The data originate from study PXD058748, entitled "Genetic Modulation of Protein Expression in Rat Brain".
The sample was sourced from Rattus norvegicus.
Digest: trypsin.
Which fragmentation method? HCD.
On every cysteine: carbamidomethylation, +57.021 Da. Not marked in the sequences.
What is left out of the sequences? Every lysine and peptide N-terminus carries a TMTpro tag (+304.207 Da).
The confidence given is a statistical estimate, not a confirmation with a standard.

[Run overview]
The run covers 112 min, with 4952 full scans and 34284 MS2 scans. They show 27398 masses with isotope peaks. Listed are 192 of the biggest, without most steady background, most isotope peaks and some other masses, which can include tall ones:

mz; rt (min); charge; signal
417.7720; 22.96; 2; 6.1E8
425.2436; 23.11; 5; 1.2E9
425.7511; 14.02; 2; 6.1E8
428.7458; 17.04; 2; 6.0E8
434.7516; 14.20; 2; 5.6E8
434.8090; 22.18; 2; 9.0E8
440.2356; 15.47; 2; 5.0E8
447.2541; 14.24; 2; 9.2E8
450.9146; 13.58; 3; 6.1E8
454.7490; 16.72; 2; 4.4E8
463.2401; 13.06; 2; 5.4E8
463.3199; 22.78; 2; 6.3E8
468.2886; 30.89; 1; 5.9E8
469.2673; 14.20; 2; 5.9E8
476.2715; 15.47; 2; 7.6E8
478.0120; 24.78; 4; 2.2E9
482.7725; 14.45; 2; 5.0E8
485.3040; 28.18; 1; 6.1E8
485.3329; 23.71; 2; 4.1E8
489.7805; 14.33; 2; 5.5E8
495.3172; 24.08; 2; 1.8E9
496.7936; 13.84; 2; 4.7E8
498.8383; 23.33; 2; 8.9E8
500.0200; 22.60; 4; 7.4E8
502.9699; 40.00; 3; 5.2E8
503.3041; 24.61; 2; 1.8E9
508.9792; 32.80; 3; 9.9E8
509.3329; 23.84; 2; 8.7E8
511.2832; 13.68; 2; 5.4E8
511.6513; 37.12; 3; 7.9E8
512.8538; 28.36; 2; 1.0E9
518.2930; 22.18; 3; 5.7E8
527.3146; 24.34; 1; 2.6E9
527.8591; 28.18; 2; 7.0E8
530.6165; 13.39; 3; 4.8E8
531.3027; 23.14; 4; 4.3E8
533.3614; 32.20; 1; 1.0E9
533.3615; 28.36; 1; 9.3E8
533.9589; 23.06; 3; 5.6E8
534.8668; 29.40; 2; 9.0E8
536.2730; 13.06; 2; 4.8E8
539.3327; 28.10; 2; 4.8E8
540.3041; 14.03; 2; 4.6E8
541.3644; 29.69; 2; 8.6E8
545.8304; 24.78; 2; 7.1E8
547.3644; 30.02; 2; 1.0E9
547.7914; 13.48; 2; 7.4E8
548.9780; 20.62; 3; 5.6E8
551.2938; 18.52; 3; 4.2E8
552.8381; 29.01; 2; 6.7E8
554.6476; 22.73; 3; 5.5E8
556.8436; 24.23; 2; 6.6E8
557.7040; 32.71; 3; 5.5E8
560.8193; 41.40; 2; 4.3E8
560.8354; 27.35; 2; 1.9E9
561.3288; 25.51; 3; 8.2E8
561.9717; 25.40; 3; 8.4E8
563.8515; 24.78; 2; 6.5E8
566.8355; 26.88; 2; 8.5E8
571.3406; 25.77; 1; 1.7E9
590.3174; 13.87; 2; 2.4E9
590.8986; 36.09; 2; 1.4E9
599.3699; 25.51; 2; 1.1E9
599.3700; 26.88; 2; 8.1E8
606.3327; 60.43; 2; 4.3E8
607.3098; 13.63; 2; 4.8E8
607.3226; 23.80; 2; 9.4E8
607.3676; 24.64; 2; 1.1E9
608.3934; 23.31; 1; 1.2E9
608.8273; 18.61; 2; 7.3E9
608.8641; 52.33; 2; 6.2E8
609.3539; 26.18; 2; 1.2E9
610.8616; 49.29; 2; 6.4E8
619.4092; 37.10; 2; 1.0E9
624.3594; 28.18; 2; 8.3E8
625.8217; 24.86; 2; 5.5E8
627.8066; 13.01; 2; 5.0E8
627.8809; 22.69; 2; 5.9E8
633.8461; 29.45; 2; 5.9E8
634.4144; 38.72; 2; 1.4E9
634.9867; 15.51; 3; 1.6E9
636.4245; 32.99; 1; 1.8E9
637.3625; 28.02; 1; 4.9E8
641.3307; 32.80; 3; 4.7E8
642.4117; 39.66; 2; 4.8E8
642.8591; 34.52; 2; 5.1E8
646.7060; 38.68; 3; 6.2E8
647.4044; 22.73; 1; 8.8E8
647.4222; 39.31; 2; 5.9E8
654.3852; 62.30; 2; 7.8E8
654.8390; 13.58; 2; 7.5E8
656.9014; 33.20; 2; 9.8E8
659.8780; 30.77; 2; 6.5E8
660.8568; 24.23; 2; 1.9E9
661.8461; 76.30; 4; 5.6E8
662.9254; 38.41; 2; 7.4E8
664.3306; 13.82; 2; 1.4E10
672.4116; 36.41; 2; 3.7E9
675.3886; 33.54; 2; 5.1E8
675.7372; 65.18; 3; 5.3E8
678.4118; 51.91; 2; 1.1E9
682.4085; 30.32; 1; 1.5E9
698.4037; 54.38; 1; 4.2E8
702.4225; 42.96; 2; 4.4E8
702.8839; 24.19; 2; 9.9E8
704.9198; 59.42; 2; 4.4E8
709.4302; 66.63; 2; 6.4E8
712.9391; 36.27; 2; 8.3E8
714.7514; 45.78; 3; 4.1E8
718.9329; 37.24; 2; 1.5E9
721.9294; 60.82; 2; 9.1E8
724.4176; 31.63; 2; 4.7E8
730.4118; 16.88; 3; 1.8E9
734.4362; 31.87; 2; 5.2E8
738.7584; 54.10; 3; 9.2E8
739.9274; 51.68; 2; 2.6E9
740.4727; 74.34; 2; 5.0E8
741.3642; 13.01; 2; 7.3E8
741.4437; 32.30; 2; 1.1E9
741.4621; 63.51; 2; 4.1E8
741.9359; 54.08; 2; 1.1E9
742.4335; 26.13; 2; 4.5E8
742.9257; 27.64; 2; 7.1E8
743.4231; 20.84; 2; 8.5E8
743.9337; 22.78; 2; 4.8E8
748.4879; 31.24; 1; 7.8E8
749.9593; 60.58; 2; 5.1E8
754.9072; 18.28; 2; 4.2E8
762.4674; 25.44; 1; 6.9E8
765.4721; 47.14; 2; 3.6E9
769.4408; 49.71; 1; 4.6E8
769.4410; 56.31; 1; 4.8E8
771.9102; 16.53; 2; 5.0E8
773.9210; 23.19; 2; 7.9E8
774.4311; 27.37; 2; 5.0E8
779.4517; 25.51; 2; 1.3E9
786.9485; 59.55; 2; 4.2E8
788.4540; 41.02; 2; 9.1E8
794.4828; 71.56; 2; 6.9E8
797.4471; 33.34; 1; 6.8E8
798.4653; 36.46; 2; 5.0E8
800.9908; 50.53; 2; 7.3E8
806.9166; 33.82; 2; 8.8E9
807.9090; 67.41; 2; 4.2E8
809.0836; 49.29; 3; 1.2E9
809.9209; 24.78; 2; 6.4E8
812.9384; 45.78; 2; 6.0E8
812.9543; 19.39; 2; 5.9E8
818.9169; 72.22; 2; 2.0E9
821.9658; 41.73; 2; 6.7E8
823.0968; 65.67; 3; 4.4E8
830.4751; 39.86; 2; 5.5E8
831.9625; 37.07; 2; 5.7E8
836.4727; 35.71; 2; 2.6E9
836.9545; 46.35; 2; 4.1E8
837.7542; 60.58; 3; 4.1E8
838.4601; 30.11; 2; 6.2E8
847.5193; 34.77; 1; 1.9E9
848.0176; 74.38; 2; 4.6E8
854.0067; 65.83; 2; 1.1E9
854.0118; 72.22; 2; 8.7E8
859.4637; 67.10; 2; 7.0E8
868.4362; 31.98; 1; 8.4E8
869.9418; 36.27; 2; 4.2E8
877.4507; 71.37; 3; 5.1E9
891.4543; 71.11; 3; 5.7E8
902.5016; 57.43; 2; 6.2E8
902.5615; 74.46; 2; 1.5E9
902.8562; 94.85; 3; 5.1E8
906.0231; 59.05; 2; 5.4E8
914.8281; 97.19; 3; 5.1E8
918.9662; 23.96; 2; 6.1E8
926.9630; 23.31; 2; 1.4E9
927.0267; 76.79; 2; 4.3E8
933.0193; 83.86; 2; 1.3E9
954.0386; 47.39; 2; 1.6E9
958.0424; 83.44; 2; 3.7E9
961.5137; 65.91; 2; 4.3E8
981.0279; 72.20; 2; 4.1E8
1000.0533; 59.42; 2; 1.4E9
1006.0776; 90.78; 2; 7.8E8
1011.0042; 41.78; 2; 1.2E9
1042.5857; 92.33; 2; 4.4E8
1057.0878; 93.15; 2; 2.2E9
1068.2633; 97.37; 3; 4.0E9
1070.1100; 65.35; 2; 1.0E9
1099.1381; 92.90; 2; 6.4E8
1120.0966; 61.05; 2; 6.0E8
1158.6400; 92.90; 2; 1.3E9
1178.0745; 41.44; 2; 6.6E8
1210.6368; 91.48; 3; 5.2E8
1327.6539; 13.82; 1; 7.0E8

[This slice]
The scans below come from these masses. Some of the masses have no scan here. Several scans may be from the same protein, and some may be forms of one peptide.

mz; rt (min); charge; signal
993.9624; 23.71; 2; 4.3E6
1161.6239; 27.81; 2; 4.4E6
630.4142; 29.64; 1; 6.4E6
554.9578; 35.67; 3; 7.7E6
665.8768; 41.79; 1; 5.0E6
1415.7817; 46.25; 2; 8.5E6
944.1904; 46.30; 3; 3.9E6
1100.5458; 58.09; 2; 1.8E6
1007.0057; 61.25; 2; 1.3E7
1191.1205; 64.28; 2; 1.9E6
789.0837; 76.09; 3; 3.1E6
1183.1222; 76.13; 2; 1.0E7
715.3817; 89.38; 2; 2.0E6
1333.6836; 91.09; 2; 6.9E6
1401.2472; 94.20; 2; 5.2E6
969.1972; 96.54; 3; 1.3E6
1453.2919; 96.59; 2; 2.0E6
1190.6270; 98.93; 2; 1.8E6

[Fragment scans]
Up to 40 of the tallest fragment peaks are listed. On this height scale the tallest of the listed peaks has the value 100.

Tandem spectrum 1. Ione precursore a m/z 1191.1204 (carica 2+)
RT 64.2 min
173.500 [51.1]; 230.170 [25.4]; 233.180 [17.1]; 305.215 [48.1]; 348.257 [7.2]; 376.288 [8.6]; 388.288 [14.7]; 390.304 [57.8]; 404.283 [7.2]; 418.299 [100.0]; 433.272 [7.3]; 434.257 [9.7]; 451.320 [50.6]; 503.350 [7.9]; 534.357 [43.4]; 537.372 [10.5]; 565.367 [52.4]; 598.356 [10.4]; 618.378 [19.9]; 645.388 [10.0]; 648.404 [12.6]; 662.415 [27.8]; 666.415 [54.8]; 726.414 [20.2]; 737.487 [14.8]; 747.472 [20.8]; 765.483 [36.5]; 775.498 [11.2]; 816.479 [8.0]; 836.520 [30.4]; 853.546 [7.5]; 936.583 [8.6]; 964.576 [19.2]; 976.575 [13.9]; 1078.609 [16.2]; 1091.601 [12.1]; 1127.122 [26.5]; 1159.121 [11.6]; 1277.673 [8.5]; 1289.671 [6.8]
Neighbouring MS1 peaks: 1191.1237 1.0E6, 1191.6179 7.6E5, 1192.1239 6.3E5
Fragment ions: y1 +K 451.320; y2 +M(ox) 598.356; y3 +Q 726.414; b1 +I 418.299; b2 +F 565.367; b3 +T 666.415; b4 +V 765.483; b5 +A 836.520; b6 +Q 964.576; y2-CH4SO 534.357; y3-CH4SO 662.415; y4-CH4SO 775.498; y6-CH4SO 976.575; y7-CH4SO 1091.601; b3-H2O 648.404; b4-H2O 747.472; b9-CH4SO 1277.673; a1 390.304; a2 537.372; a4 737.487; a6 936.583; parent-CH4SO 2+ 1159.121; tag ion 305.215
Best match: IFTVAQM(ox)DDNSIQM(ox)K
Estimated probability: 99%
Protein: Solute carrier family 12 member 5 (Slc12a5, Q63633) (or a close relative)

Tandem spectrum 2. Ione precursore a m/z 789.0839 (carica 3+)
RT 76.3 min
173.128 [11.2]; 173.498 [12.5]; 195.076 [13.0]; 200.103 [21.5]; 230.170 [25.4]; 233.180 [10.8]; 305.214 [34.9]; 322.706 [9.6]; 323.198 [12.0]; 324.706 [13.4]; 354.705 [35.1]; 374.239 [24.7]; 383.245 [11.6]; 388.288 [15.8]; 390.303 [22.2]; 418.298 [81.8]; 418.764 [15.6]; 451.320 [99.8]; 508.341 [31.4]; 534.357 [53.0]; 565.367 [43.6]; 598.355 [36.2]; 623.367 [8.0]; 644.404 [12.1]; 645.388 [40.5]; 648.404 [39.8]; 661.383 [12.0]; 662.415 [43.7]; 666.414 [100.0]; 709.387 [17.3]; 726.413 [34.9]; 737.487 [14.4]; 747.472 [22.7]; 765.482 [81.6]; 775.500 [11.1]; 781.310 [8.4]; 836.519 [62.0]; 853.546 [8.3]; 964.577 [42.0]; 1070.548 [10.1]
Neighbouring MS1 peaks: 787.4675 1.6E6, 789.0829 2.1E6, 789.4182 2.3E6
Relative to scan 1, the neutral mass is about 16.00 Da lighter. The peaks in common include that scan's b2, b3, b4, b5, b6, y1, y2 and y3.
Fragment ions: y1 +K 451.320; y2 +M(ox) 598.355; y3 +Q 726.413; b1 +I 418.298; b2 +F 565.367; b3 +T 666.414; b4 +V 765.482; b5 +A 836.519; b6 +Q 964.577; y2-CH4SO 534.357; y3-CH4SO 662.415; y3-NH3 709.387; y4-CH4SO 775.500; b3-H2O 648.404; b4-H2O 747.472; a1 390.303; a4 737.487; int AQ 200.103; tag ion 305.214
Best match: IFTVAQMDDNSIQM(ox)K
Estimated probability: 99%
Protein: Solute carrier family 12 member 5 (Slc12a5, Q63633) (or a close relative)

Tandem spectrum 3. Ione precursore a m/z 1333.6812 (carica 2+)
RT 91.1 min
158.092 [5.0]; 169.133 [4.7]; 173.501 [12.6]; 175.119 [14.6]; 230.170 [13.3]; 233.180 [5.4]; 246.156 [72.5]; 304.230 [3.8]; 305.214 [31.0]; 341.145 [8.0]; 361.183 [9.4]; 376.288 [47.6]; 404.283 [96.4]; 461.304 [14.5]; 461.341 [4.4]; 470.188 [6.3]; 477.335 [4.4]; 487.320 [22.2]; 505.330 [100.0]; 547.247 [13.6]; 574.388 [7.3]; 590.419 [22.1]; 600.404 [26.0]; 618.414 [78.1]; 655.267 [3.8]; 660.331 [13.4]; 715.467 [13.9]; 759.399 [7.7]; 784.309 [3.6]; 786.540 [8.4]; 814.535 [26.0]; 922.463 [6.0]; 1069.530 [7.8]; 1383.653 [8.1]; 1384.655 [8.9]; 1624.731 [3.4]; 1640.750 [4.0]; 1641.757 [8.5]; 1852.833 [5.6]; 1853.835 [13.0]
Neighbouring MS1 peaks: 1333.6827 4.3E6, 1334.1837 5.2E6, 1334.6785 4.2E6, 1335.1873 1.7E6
Fragment ions: y1 +R 175.119; y2 +A 246.156; y3 +D 361.183; y5 +GE 547.247; y6 +L 660.331; y7 +V 759.399; y8 +Y 922.463; y9 +F 1069.530; y12 +GQE 1383.653; y14 +QE 1640.750; y16 +PD 1852.833; b1 +V 404.283; b2 +T 505.330; b3 +L 618.414; b4 +P 715.467; b5 +V 814.535; y1-NH3 158.092; b2-H2O 487.320; b3-H2O 600.404; a1 376.288; a2 477.335; a3 590.419; a5 786.540; int PDQ 341.145; int PDQE 470.188; int PDQEGQ 655.267; tag ion 305.214; y12 iso1 1384.655
Best match: VTLPVPDQEGQEFYVLGEDAR
Estimated probability: 99%
Protein: UBX domain protein 6 (Ubxn6, A0A0G2K012)

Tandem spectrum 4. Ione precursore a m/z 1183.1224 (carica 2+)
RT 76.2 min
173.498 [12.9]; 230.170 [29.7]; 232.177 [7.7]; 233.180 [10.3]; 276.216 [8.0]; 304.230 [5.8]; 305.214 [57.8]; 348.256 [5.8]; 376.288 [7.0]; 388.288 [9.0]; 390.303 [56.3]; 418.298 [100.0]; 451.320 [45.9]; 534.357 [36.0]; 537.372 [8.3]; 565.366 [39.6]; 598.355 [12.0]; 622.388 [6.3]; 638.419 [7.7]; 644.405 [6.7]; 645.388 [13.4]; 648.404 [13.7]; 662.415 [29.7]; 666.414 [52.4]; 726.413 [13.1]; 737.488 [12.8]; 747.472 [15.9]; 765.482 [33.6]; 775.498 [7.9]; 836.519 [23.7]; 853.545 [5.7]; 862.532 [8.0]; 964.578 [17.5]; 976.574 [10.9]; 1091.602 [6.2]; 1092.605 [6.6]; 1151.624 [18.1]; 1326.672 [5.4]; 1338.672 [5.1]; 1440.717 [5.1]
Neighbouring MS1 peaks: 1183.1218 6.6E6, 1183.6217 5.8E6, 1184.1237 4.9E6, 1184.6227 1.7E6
The same neutral mass as scan 2, in a different charge state and at about the same time. Recurring here: scan 2's b2, b3, b4, b5, b6, y1, y2 and y3.
Fragment ions: y1 +K 451.320; y2 +M(ox) 598.355; y3 +Q 726.413; b1 +I 418.298; b2 +F 565.366; b3 +T 666.414; b4 +V 765.482; b5 +A 836.519; b6 +Q 964.578; y2-CH4SO 534.357; y3-CH4SO 662.415; y4-CH4SO 775.498; y5-CH4SO 862.532; y6-CH4SO 976.574; y7-CH4SO 1091.602; b3-H2O 648.404; b4-H2O 747.472; a1 390.303; a2 537.372; a3 638.419; a4 737.488; tag ion 305.214; y7-CH4SO iso1 1092.605
Best match: IFTVAQMDDNSIQM(ox)K
Estimated probability: 99%
Protein: Solute carrier family 12 member 5 (Slc12a5, Q63633) (or a close relative)

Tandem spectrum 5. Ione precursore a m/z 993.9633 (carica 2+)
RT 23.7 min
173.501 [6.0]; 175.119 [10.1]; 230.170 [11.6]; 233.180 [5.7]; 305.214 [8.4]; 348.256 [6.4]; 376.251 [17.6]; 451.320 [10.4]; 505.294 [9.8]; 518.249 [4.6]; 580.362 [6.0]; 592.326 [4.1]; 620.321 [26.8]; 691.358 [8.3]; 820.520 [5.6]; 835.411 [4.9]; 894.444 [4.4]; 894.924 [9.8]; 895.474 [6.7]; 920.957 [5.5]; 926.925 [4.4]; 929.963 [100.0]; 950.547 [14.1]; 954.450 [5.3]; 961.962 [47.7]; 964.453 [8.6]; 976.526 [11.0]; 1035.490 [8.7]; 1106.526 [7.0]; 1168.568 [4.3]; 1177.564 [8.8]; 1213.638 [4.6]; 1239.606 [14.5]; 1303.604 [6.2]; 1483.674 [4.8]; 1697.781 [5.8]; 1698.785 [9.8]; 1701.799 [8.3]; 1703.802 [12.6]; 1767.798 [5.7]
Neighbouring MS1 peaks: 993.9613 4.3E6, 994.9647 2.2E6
Fragment ions: y1 +R 175.119; b1 +A 376.251; b2 +E 505.294; b3 +D 620.321; b4 +A 691.358; b6 +SG 835.411; b7 +E 964.453; b8 +A 1035.490; b9 +A 1106.526; b10 +A 1177.564; y13-CH4SO 1303.604; a1 348.256; a3 592.326; parent-CH4SO 2+ 961.962; tag ion 305.214
Best match: AEDASGEAAAM(ox)LNNM(ox)R
Estimated probability: 99%
Protein: Solute carrier family 12 member 5 (Slc12a5, Q63633)

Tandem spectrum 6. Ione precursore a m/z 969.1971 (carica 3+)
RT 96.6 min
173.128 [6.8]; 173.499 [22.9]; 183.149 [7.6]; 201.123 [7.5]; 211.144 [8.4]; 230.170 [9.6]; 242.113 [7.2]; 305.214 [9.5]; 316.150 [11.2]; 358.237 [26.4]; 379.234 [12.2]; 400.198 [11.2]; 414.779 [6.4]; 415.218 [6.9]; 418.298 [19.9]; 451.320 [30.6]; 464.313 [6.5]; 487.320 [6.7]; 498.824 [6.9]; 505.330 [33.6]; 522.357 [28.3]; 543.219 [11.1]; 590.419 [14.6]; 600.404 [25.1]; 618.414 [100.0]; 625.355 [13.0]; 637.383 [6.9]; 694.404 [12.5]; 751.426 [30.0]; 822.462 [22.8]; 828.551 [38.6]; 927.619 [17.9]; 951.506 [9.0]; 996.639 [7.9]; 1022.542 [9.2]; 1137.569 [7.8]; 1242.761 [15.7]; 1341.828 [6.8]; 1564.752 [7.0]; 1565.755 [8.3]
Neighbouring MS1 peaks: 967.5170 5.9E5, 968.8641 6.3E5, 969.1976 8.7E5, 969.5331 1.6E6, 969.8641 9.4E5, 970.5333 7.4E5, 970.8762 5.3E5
Fragment ions: y1 +K 451.320; y2 +A 522.357; y3 +D 637.383; y4 +G 694.404; y5 +G 751.426; y6 +A 822.462; y7 +E 951.506; y8 +A 1022.542; y9 +D 1137.569; y13 1564.752; b1 +L 418.298; b2 +S 505.330; b3 +I 618.414; b5 +PL 828.551; b6 +V 927.619; b9 +SLD 1242.761; b10 +V 1341.828; b2-H2O 487.320; b3-H2O 600.404; b7-H2O 996.639; a3 590.419; int SI-CO 173.128; int IP-CO 183.149; int SI 201.123; int IP 211.144; int PSG 242.113; int SLD 316.150; int VSLD 415.218; int PSGWD 543.219; int PLVSLD 625.355; tag ion 305.214; y13 iso1 1565.755
Best match: LSIPLVSLDVPSGWDAEAGGDAK
Estimated probability: 99%
Protein: YjeF N-terminal domain containing 3 (Yjefn3, F1M695)

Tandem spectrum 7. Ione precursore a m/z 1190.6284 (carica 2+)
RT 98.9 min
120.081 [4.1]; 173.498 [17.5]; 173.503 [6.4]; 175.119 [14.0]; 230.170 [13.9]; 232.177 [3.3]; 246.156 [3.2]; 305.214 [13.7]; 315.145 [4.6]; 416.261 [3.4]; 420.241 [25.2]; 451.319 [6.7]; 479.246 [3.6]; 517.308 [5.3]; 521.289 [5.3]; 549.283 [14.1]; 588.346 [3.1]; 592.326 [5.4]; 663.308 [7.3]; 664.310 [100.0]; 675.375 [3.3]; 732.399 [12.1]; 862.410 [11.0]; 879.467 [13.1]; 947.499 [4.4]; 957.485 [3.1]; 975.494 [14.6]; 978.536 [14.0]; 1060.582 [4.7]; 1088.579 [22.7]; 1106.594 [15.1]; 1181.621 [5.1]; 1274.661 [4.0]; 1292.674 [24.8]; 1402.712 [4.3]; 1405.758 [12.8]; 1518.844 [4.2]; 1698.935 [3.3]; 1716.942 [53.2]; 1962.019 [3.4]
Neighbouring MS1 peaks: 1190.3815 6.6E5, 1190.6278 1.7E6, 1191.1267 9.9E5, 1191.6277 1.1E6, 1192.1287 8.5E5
Fragment ions: y1 +R 175.119; y2 +A 246.156; y4 +GL 416.261; y5 +T 517.308; y6 +A 588.346; y7 +S 675.375; y8 +G 732.399; y9 +F 879.467; y10 +V 978.536; y11 +Q 1106.594; y12 +W 1292.674; y13 +L 1405.758; y14 +L 1518.844; y16 +PT 1716.942; b1 +D 420.241; b2 +E 549.283; b3 +D 664.310; b5 +PT 862.410; b6 +L 975.494; b7 +L 1088.579; b8 +W 1274.661; b9 +Q 1402.712; y16-H2O 1698.935; b6-H2O 957.485; a2 521.289; a6 947.499; a7 1060.582; parent-H2O 2+ 1181.621; int WQ 315.145; immonium F 120.081; tag ion 305.214
Best match: DEDPTLLWQVFGSATGLAR
Estimated probability: 99%
Protein: Calcium voltage-gated channel auxiliary subunit alpha2delta 1 (Cacna2d1, A0A8J8XTR6)

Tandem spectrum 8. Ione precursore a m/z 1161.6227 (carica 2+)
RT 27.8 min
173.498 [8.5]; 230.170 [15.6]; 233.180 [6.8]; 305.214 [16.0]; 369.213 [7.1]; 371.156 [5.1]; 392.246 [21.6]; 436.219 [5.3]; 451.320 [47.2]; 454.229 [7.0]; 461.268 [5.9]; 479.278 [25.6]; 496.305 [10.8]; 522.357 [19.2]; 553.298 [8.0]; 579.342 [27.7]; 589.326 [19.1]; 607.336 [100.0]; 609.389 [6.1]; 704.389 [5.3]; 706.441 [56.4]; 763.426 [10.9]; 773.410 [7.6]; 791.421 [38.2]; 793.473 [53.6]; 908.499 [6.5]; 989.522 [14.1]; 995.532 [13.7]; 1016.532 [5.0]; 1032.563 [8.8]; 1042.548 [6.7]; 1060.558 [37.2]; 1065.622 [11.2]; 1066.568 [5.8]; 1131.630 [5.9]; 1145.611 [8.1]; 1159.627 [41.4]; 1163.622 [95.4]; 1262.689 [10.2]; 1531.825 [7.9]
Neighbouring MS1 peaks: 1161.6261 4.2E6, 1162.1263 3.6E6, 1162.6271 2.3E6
Fragment ions: y1 +K 451.320; y2 +A 522.357; y3 +S 609.389; y4 +P 706.441; y5 +S 793.473; y6 +D 908.499; y7 +S 995.532; y8 +A 1066.568; y9 +P 1163.622; y10 +V 1262.689; y13 +PTA 1531.825; b1 +S 392.246; b2 +S 479.278; b3 +Q 607.336; b4 +P 704.389; b5 +S 791.421; b7 +PT 989.522; b8 +A 1060.558; b9 +V 1159.627; y9-H2O 1145.611; b2-H2O 461.268; b3-H2O 589.326; b5-H2O 773.410; b8-H2O 1042.548; a3 579.342; a5 763.426; a8 1032.563; a9 1131.630; int PTAV 369.213; int PASD 371.156; int PSPTA 454.229; int PSPTAV 553.298; tag ion 305.214
Best match: SSQPSPTAVPASDSPSAK
Estimated probability: 99%
Protein: MAP7 domain-containing protein 1 (Map7d1, A0A8I5ZM56)

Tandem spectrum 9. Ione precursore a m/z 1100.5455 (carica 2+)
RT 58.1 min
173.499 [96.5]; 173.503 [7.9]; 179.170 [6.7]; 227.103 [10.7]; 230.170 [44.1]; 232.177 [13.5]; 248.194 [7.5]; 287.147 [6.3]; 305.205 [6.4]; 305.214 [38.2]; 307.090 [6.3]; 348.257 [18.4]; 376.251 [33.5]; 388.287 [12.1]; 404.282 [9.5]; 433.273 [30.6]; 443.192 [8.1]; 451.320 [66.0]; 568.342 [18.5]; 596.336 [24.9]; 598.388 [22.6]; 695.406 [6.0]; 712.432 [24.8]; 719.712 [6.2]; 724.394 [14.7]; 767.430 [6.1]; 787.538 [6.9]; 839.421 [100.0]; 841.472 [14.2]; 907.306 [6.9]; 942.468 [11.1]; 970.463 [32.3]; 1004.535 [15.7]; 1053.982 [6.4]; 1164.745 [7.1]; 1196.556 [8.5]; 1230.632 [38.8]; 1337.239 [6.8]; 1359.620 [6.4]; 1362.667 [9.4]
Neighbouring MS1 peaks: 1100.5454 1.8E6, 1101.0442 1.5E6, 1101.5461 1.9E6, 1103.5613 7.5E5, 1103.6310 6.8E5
Fragment ions: y1 +K 451.320; y2 +F 598.388; y3 +N 712.432; y4 +E 841.472; y5 +Y 1004.535; y7 +PE 1230.632; b1 +A 376.251; b2 +G 433.273; b3 +Y 596.336; b4 +Q 724.394; b5 +D 839.421; b6 +M 970.463; b8 +PE 1196.556; b9 +Y 1359.620; y3-NH3 695.406; a1 348.257; a3 568.342; a6 942.468; int PE 227.103; tag ion 305.214
Best match: AGYQDMPEYENFK
Estimated probability: 99%
Protein: a variant or close relative of Protein transport protein SEC23 (Sec23a, F7F6X6)

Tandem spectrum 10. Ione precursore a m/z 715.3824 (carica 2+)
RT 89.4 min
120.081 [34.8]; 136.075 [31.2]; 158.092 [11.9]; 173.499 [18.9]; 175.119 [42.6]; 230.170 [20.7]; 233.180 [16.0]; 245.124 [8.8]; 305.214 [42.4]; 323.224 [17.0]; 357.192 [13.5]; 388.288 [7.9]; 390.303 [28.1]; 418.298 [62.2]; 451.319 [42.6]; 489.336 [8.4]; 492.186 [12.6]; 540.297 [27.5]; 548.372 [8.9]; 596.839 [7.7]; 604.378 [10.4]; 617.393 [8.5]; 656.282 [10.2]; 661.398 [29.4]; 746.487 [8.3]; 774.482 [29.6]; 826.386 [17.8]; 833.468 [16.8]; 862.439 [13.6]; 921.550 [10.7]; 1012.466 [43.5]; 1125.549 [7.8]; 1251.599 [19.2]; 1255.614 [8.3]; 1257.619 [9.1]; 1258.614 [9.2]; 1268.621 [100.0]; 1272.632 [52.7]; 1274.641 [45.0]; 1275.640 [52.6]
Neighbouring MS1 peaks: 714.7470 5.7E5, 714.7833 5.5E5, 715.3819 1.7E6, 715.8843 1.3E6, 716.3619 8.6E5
Fragment ions: y1 +R 175.119; y5 656.282; y7 +GL 826.386; y8 +W 1012.466; b1 +L 418.298; b2 +W 604.378; b3 +G 661.398; b4 +L 774.482; b5 +F 921.550; y1-NH3 158.092; y2-NH3 245.124; y4-NH3 492.186; a1 390.303; a4 746.487; int WGL 357.192; immonium F 120.081; tag ion 305.214
Best match: LWGLFCSSR
Estimated probability: 99%
Protein: Solute carrier family 12 member 5 (Slc12a5, Q63633)

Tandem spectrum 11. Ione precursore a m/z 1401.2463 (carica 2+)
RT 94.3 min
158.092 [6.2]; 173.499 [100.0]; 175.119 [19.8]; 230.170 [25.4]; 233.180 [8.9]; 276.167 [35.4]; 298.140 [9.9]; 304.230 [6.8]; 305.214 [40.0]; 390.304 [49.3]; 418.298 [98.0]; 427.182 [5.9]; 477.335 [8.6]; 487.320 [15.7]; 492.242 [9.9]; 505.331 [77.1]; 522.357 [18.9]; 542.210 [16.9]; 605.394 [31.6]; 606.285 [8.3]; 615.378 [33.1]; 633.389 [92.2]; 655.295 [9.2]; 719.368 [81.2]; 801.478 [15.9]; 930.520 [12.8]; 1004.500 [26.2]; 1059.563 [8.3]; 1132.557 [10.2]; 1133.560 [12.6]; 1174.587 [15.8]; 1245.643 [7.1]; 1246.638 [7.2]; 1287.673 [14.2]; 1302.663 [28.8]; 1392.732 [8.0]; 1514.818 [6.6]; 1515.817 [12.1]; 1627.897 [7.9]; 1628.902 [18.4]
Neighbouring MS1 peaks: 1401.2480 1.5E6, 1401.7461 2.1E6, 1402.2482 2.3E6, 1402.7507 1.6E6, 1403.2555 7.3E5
Fragment ions: y1 +R 175.119; y2 +T 276.167; y4 +SE 492.242; y5 +N 606.285; y6 +L 719.368; y9 +GLD 1004.500; y10 +Q 1132.557; y11 +L 1245.643; y12 +G 1302.663; y14 +IV 1514.818; y15 +L 1627.897; b1 +L 418.298; b2 +S 505.331; b3 +Q 633.389; b5 +PA 801.478; b6 +E 930.520; b7 +E 1059.563; b8 +D 1174.587; b9 +L 1287.673; y1-NH3 158.092; b2-H2O 487.320; b3-H2O 615.378; a1 390.304; a2 477.335; a3 605.394; parent-NH3 2+ 1392.732; int PAE 298.140; int PAEE 427.182; int PAEED 542.210; int PAEEDL 655.295; tag ion 305.214; y10 iso1 1133.560; y11 iso1 1246.638
Best match: LSQPAEEDLIVGLQGLDLNSETR
Estimated probability: 99%
Protein: Protein deacetylase HDAC6 (Hdac6, A0A8I6GM68)

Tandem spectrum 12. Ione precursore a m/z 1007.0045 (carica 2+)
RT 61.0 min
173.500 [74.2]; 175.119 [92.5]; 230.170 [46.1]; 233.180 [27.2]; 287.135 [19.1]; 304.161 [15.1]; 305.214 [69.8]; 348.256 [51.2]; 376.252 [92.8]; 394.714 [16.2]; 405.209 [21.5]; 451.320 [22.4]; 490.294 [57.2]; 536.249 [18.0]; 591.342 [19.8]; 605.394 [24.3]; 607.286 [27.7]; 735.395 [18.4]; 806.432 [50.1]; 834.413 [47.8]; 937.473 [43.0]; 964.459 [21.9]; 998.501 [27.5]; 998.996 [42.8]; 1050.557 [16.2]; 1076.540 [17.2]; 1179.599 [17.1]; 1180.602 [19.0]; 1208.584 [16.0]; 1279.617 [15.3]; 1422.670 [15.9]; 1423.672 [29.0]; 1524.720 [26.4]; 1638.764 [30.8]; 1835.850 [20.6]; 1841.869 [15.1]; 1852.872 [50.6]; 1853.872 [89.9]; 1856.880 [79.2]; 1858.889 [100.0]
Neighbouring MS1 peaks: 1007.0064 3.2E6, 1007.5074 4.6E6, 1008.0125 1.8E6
Fragment ions: y1 +R 175.119; y2 +E 304.161; y3 +T 405.209; y4 +M 536.249; y5 +A 607.286; y7 +QV 834.413; y9 +LE 1076.540; y13 1422.670; b1 +A 376.252; b2 +N 490.294; b3 +T 591.342; b5 +GS 735.395; b6 +A 806.432; b7 +M 937.473; b8 +L 1050.557; b9 +E 1179.599; y2-NH3 287.135; a1 348.256; parent-NH3 2+ 998.501; tag ion 305.214; parent-NH3 2+ iso1 998.996; b9 iso1 1180.602
Best match: ANTGSAMLEQVAMTER
Estimated probability: 99%
Protein: Synapsin-3 (Syn3, O70441)

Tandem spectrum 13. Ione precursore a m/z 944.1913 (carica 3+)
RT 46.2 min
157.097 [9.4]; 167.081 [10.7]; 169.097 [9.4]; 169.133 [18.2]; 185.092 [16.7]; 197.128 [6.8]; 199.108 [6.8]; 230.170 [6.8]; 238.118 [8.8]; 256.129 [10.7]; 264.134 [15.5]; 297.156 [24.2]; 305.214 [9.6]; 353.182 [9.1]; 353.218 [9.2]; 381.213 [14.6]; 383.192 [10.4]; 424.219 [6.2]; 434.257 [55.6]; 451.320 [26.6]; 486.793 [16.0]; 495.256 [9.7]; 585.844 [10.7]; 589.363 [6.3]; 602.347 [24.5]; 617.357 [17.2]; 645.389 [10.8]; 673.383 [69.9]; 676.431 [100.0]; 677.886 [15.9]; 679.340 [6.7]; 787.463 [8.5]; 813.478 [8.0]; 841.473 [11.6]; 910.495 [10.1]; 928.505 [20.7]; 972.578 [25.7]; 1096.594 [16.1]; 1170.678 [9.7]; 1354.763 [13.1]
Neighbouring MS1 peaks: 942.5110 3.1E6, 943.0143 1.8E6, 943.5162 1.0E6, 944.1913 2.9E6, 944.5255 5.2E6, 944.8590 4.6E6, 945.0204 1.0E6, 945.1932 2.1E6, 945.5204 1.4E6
Fragment ions: y1 +K 451.320; y3 +PQ 676.431; y6 +PAQ 972.578; y6 2+ 486.793; y8 +PT 1170.678; y8 2+ 585.844; y10 +PS 1354.763; y10 2+ 677.886; b1 +E 434.257; b3 +PA 602.347; b4 +A 673.383; b6 +PA 841.473; b7 +S 928.505; b9 +PA 1096.594; y4-NH3 787.463; b7-H2O 910.495; a4 645.389; a6 813.478; int SP-CO 157.097; int SP-H2O 167.081; int PA 169.097; int PV-CO 169.133; int SP 185.092; int PV 197.128; int PT 199.108; int PAS-H2O 238.118; int PAS 256.129; int PAQ 297.156; int PASP 353.182; int PSPV 381.213; int PSPT 383.192; int PASPA 424.219; int PTPAQ 495.256; tag ion 305.214
Best match: EPAAPASPAPSPVPSPTPAQPQK
Estimated probability: 99%
Protein: MAP7 domain-containing protein 1 (Map7d1, A0A8I5ZM56)

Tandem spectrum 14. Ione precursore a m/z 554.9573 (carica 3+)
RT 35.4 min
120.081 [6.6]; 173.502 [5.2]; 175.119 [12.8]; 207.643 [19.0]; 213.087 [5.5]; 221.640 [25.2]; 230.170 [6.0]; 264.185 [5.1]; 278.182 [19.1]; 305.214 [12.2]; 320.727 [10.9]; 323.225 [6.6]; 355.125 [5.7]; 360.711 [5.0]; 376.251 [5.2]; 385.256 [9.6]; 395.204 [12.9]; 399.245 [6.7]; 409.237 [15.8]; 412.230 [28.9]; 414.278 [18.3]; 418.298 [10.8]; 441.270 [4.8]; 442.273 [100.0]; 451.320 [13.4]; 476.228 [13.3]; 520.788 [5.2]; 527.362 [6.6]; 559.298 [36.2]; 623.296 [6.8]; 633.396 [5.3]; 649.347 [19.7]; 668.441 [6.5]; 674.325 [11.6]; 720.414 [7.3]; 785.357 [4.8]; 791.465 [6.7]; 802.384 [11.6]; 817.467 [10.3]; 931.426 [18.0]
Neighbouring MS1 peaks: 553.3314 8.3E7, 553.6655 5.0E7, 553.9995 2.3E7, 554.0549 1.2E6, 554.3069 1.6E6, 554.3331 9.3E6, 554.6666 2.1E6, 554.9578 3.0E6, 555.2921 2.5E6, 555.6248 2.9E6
Fragment ions: y1 +R 175.119; y4 +PGM(ox) 476.228; y5 +F 623.296; b1 +H 442.273; b1 2+ 221.640; b2 2+ +L 278.182; b3 +I 668.441; b4 2+ +E 399.245; b6 2+ +QD 520.788; y4-CH4SO 412.230; y5-CH4SO 559.298; y6-CH4SO 674.325; y7-CH4SO 802.384; y8-CH4SO 931.426; a1 414.278; a2 527.362; immonium F 120.081; tag ion 305.214
Best match: HLIEQDFPGM(ox)R
Estimated probability: 99%
Protein: EH domain-containing protein 1 (Ehd1, Q641Z6)

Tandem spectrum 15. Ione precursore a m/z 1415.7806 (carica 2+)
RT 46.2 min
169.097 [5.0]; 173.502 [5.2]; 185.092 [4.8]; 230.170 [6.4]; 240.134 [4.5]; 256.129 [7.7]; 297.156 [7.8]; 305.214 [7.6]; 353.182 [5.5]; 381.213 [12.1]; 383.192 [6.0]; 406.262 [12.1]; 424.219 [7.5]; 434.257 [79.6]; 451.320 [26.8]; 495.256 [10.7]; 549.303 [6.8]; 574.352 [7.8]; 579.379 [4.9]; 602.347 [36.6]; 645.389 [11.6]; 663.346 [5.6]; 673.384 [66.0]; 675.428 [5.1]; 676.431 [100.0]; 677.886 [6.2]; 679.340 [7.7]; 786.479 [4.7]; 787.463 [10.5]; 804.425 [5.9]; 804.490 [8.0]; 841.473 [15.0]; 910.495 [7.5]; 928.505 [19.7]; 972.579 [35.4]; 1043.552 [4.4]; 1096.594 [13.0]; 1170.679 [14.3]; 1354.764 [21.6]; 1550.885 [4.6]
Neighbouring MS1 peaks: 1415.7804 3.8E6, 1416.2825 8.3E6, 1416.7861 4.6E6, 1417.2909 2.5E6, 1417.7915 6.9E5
The same neutral mass as scan 13, at another charge and at about the same time. The peaks in common include that scan's b6, b7, b9, y1, y3, y6, y8 and y10.
Fragment ions: y1 +K 451.320; y2 +Q 579.379; y3 +P 676.431; y4 +Q 804.490; y6 +PA 972.579; y8 +PT 1170.679; y10 +PS 1354.764; y12 +PV 1550.885; b1 +E 434.257; b3 +PA 602.347; b4 +A 673.384; b6 +PA 841.473; b7 +S 928.505; b9 +PA 1096.594; y4-H2O 786.479; y4-NH3 787.463; b7-H2O 910.495; a1 406.262; a3 574.352; a4 645.389; int PA 169.097; int SP 185.092; int PAA 240.134; int PAS 256.129; int PAQ 297.156; int PASP 353.182; int PSPV 381.213; int PSPT 383.192; int PASPA 424.219; int PTPAQ 495.256; int PAPSPV 549.303; tag ion 305.214
Best match: EPAAPASPAPSPVPSPTPAQPQK
Estimated probability: 99%
Protein: MAP7 domain-containing protein 1 (Map7d1, A0A8I5ZM56)

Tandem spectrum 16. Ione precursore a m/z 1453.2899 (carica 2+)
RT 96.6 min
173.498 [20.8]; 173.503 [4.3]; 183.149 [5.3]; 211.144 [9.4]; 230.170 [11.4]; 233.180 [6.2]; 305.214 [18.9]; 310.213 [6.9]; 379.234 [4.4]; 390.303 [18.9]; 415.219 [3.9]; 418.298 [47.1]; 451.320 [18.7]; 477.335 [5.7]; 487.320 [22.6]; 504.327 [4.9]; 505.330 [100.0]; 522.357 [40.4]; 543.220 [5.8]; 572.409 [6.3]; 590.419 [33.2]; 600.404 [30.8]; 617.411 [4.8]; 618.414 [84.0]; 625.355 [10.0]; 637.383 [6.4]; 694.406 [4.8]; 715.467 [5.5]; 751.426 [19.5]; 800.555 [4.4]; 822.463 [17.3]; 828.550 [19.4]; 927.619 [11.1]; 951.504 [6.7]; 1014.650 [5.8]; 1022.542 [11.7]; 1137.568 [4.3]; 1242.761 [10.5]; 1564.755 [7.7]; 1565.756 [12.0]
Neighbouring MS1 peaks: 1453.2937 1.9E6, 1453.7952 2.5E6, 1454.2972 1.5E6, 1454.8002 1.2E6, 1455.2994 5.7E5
Same neutral mass as scan 6, in a different charge state and at about the same time. Recurring here: scan 6's y3, y4, y5, y6, y7, y8, y9 and y13.
Fragment ions: y1 +K 451.320; y2 +A 522.357; y3 +D 637.383; y4 +G 694.406; y5 +G 751.426; y6 +A 822.463; y7 +E 951.504; y8 +A 1022.542; y9 +D 1137.568; y13 1564.755; b1 +L 418.298; b2 +S 505.330; b3 +I 618.414; b4 +P 715.467; b5 +L 828.550; b6 +V 927.619; b7 +S 1014.650; b9 +LD 1242.761; b2-H2O 487.320; b3-H2O 600.404; a1 390.303; a2 477.335; a3 590.419; a5 800.555; int IP-CO 183.149; int IP 211.144; int PLV 310.213; int VSLD 415.219; int PSGWD 543.220; int PLVSLD 625.355; tag ion 305.214; y13 iso1 1565.756
Best match: LSIPLVSLDVPSGWDAEAGGDAK
Estimated probability: 99%
Protein: YjeF N-terminal domain containing 3 (Yjefn3, F1M695)

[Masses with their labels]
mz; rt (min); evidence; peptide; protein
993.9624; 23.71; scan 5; AEDASGEAAAM(ox)LNNM(ox)R; Slc12a5
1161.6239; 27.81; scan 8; SSQPSPTAVPASDSPSAK; Map7d1
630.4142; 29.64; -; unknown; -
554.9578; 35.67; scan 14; HLIEQDFPGM(ox)R; Ehd1
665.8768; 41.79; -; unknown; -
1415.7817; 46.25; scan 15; EPAAPASPAPSPVPSPTPAQPQK; Map7d1
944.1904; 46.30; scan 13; EPAAPASPAPSPVPSPTPAQPQK; Map7d1
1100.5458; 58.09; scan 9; AGYQDMPEYENFK; a variant or close relative of Sec23a
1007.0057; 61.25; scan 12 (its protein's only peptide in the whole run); ANTGSAMLEQVAMTER; Syn3 (rests on one peptide)
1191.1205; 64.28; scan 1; IFTVAQM(ox)DDNSIQM(ox)K; Slc12a5 (or a close relative)
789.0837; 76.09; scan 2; IFTVAQMDDNSIQM(ox)K; Slc12a5 (or a close relative)
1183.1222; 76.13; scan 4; IFTVAQMDDNSIQM(ox)K; Slc12a5 (or a close relative)
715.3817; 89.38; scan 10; LWGLFCSSR; Slc12a5
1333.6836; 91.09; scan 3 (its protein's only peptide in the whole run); VTLPVPDQEGQEFYVLGEDAR; Ubxn6 (rests on one peptide)
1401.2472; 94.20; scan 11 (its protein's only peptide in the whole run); LSQPAEEDLIVGLQGLDLNSETR; Hdac6 (rests on one peptide)
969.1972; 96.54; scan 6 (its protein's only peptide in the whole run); LSIPLVSLDVPSGWDAEAGGDAK; Yjefn3 (rests on one peptide)
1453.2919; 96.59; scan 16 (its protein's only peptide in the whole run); LSIPLVSLDVPSGWDAEAGGDAK; Yjefn3 (rests on one peptide)
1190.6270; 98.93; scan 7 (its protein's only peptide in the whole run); DEDPTLLWQVFGSATGLAR; Cacna2d1 (rests on one peptide)

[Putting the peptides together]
- Scans 1, 2, 4, 5 and 10: 3 peptides of Solute carrier family 12 member 5 (Slc12a5, Q63633). These scans cover residues 239-254, 340-348 and 881-895 of its 1139 residues. 1 of the peptides could also come from a close relative.
- Scans 8, 13 and 15: 2 peptides of MAP7 domain-containing protein 1 (Map7d1, A0A8I5ZM56). These scans cover residues 114-131 and 538-560 of its 849 residues.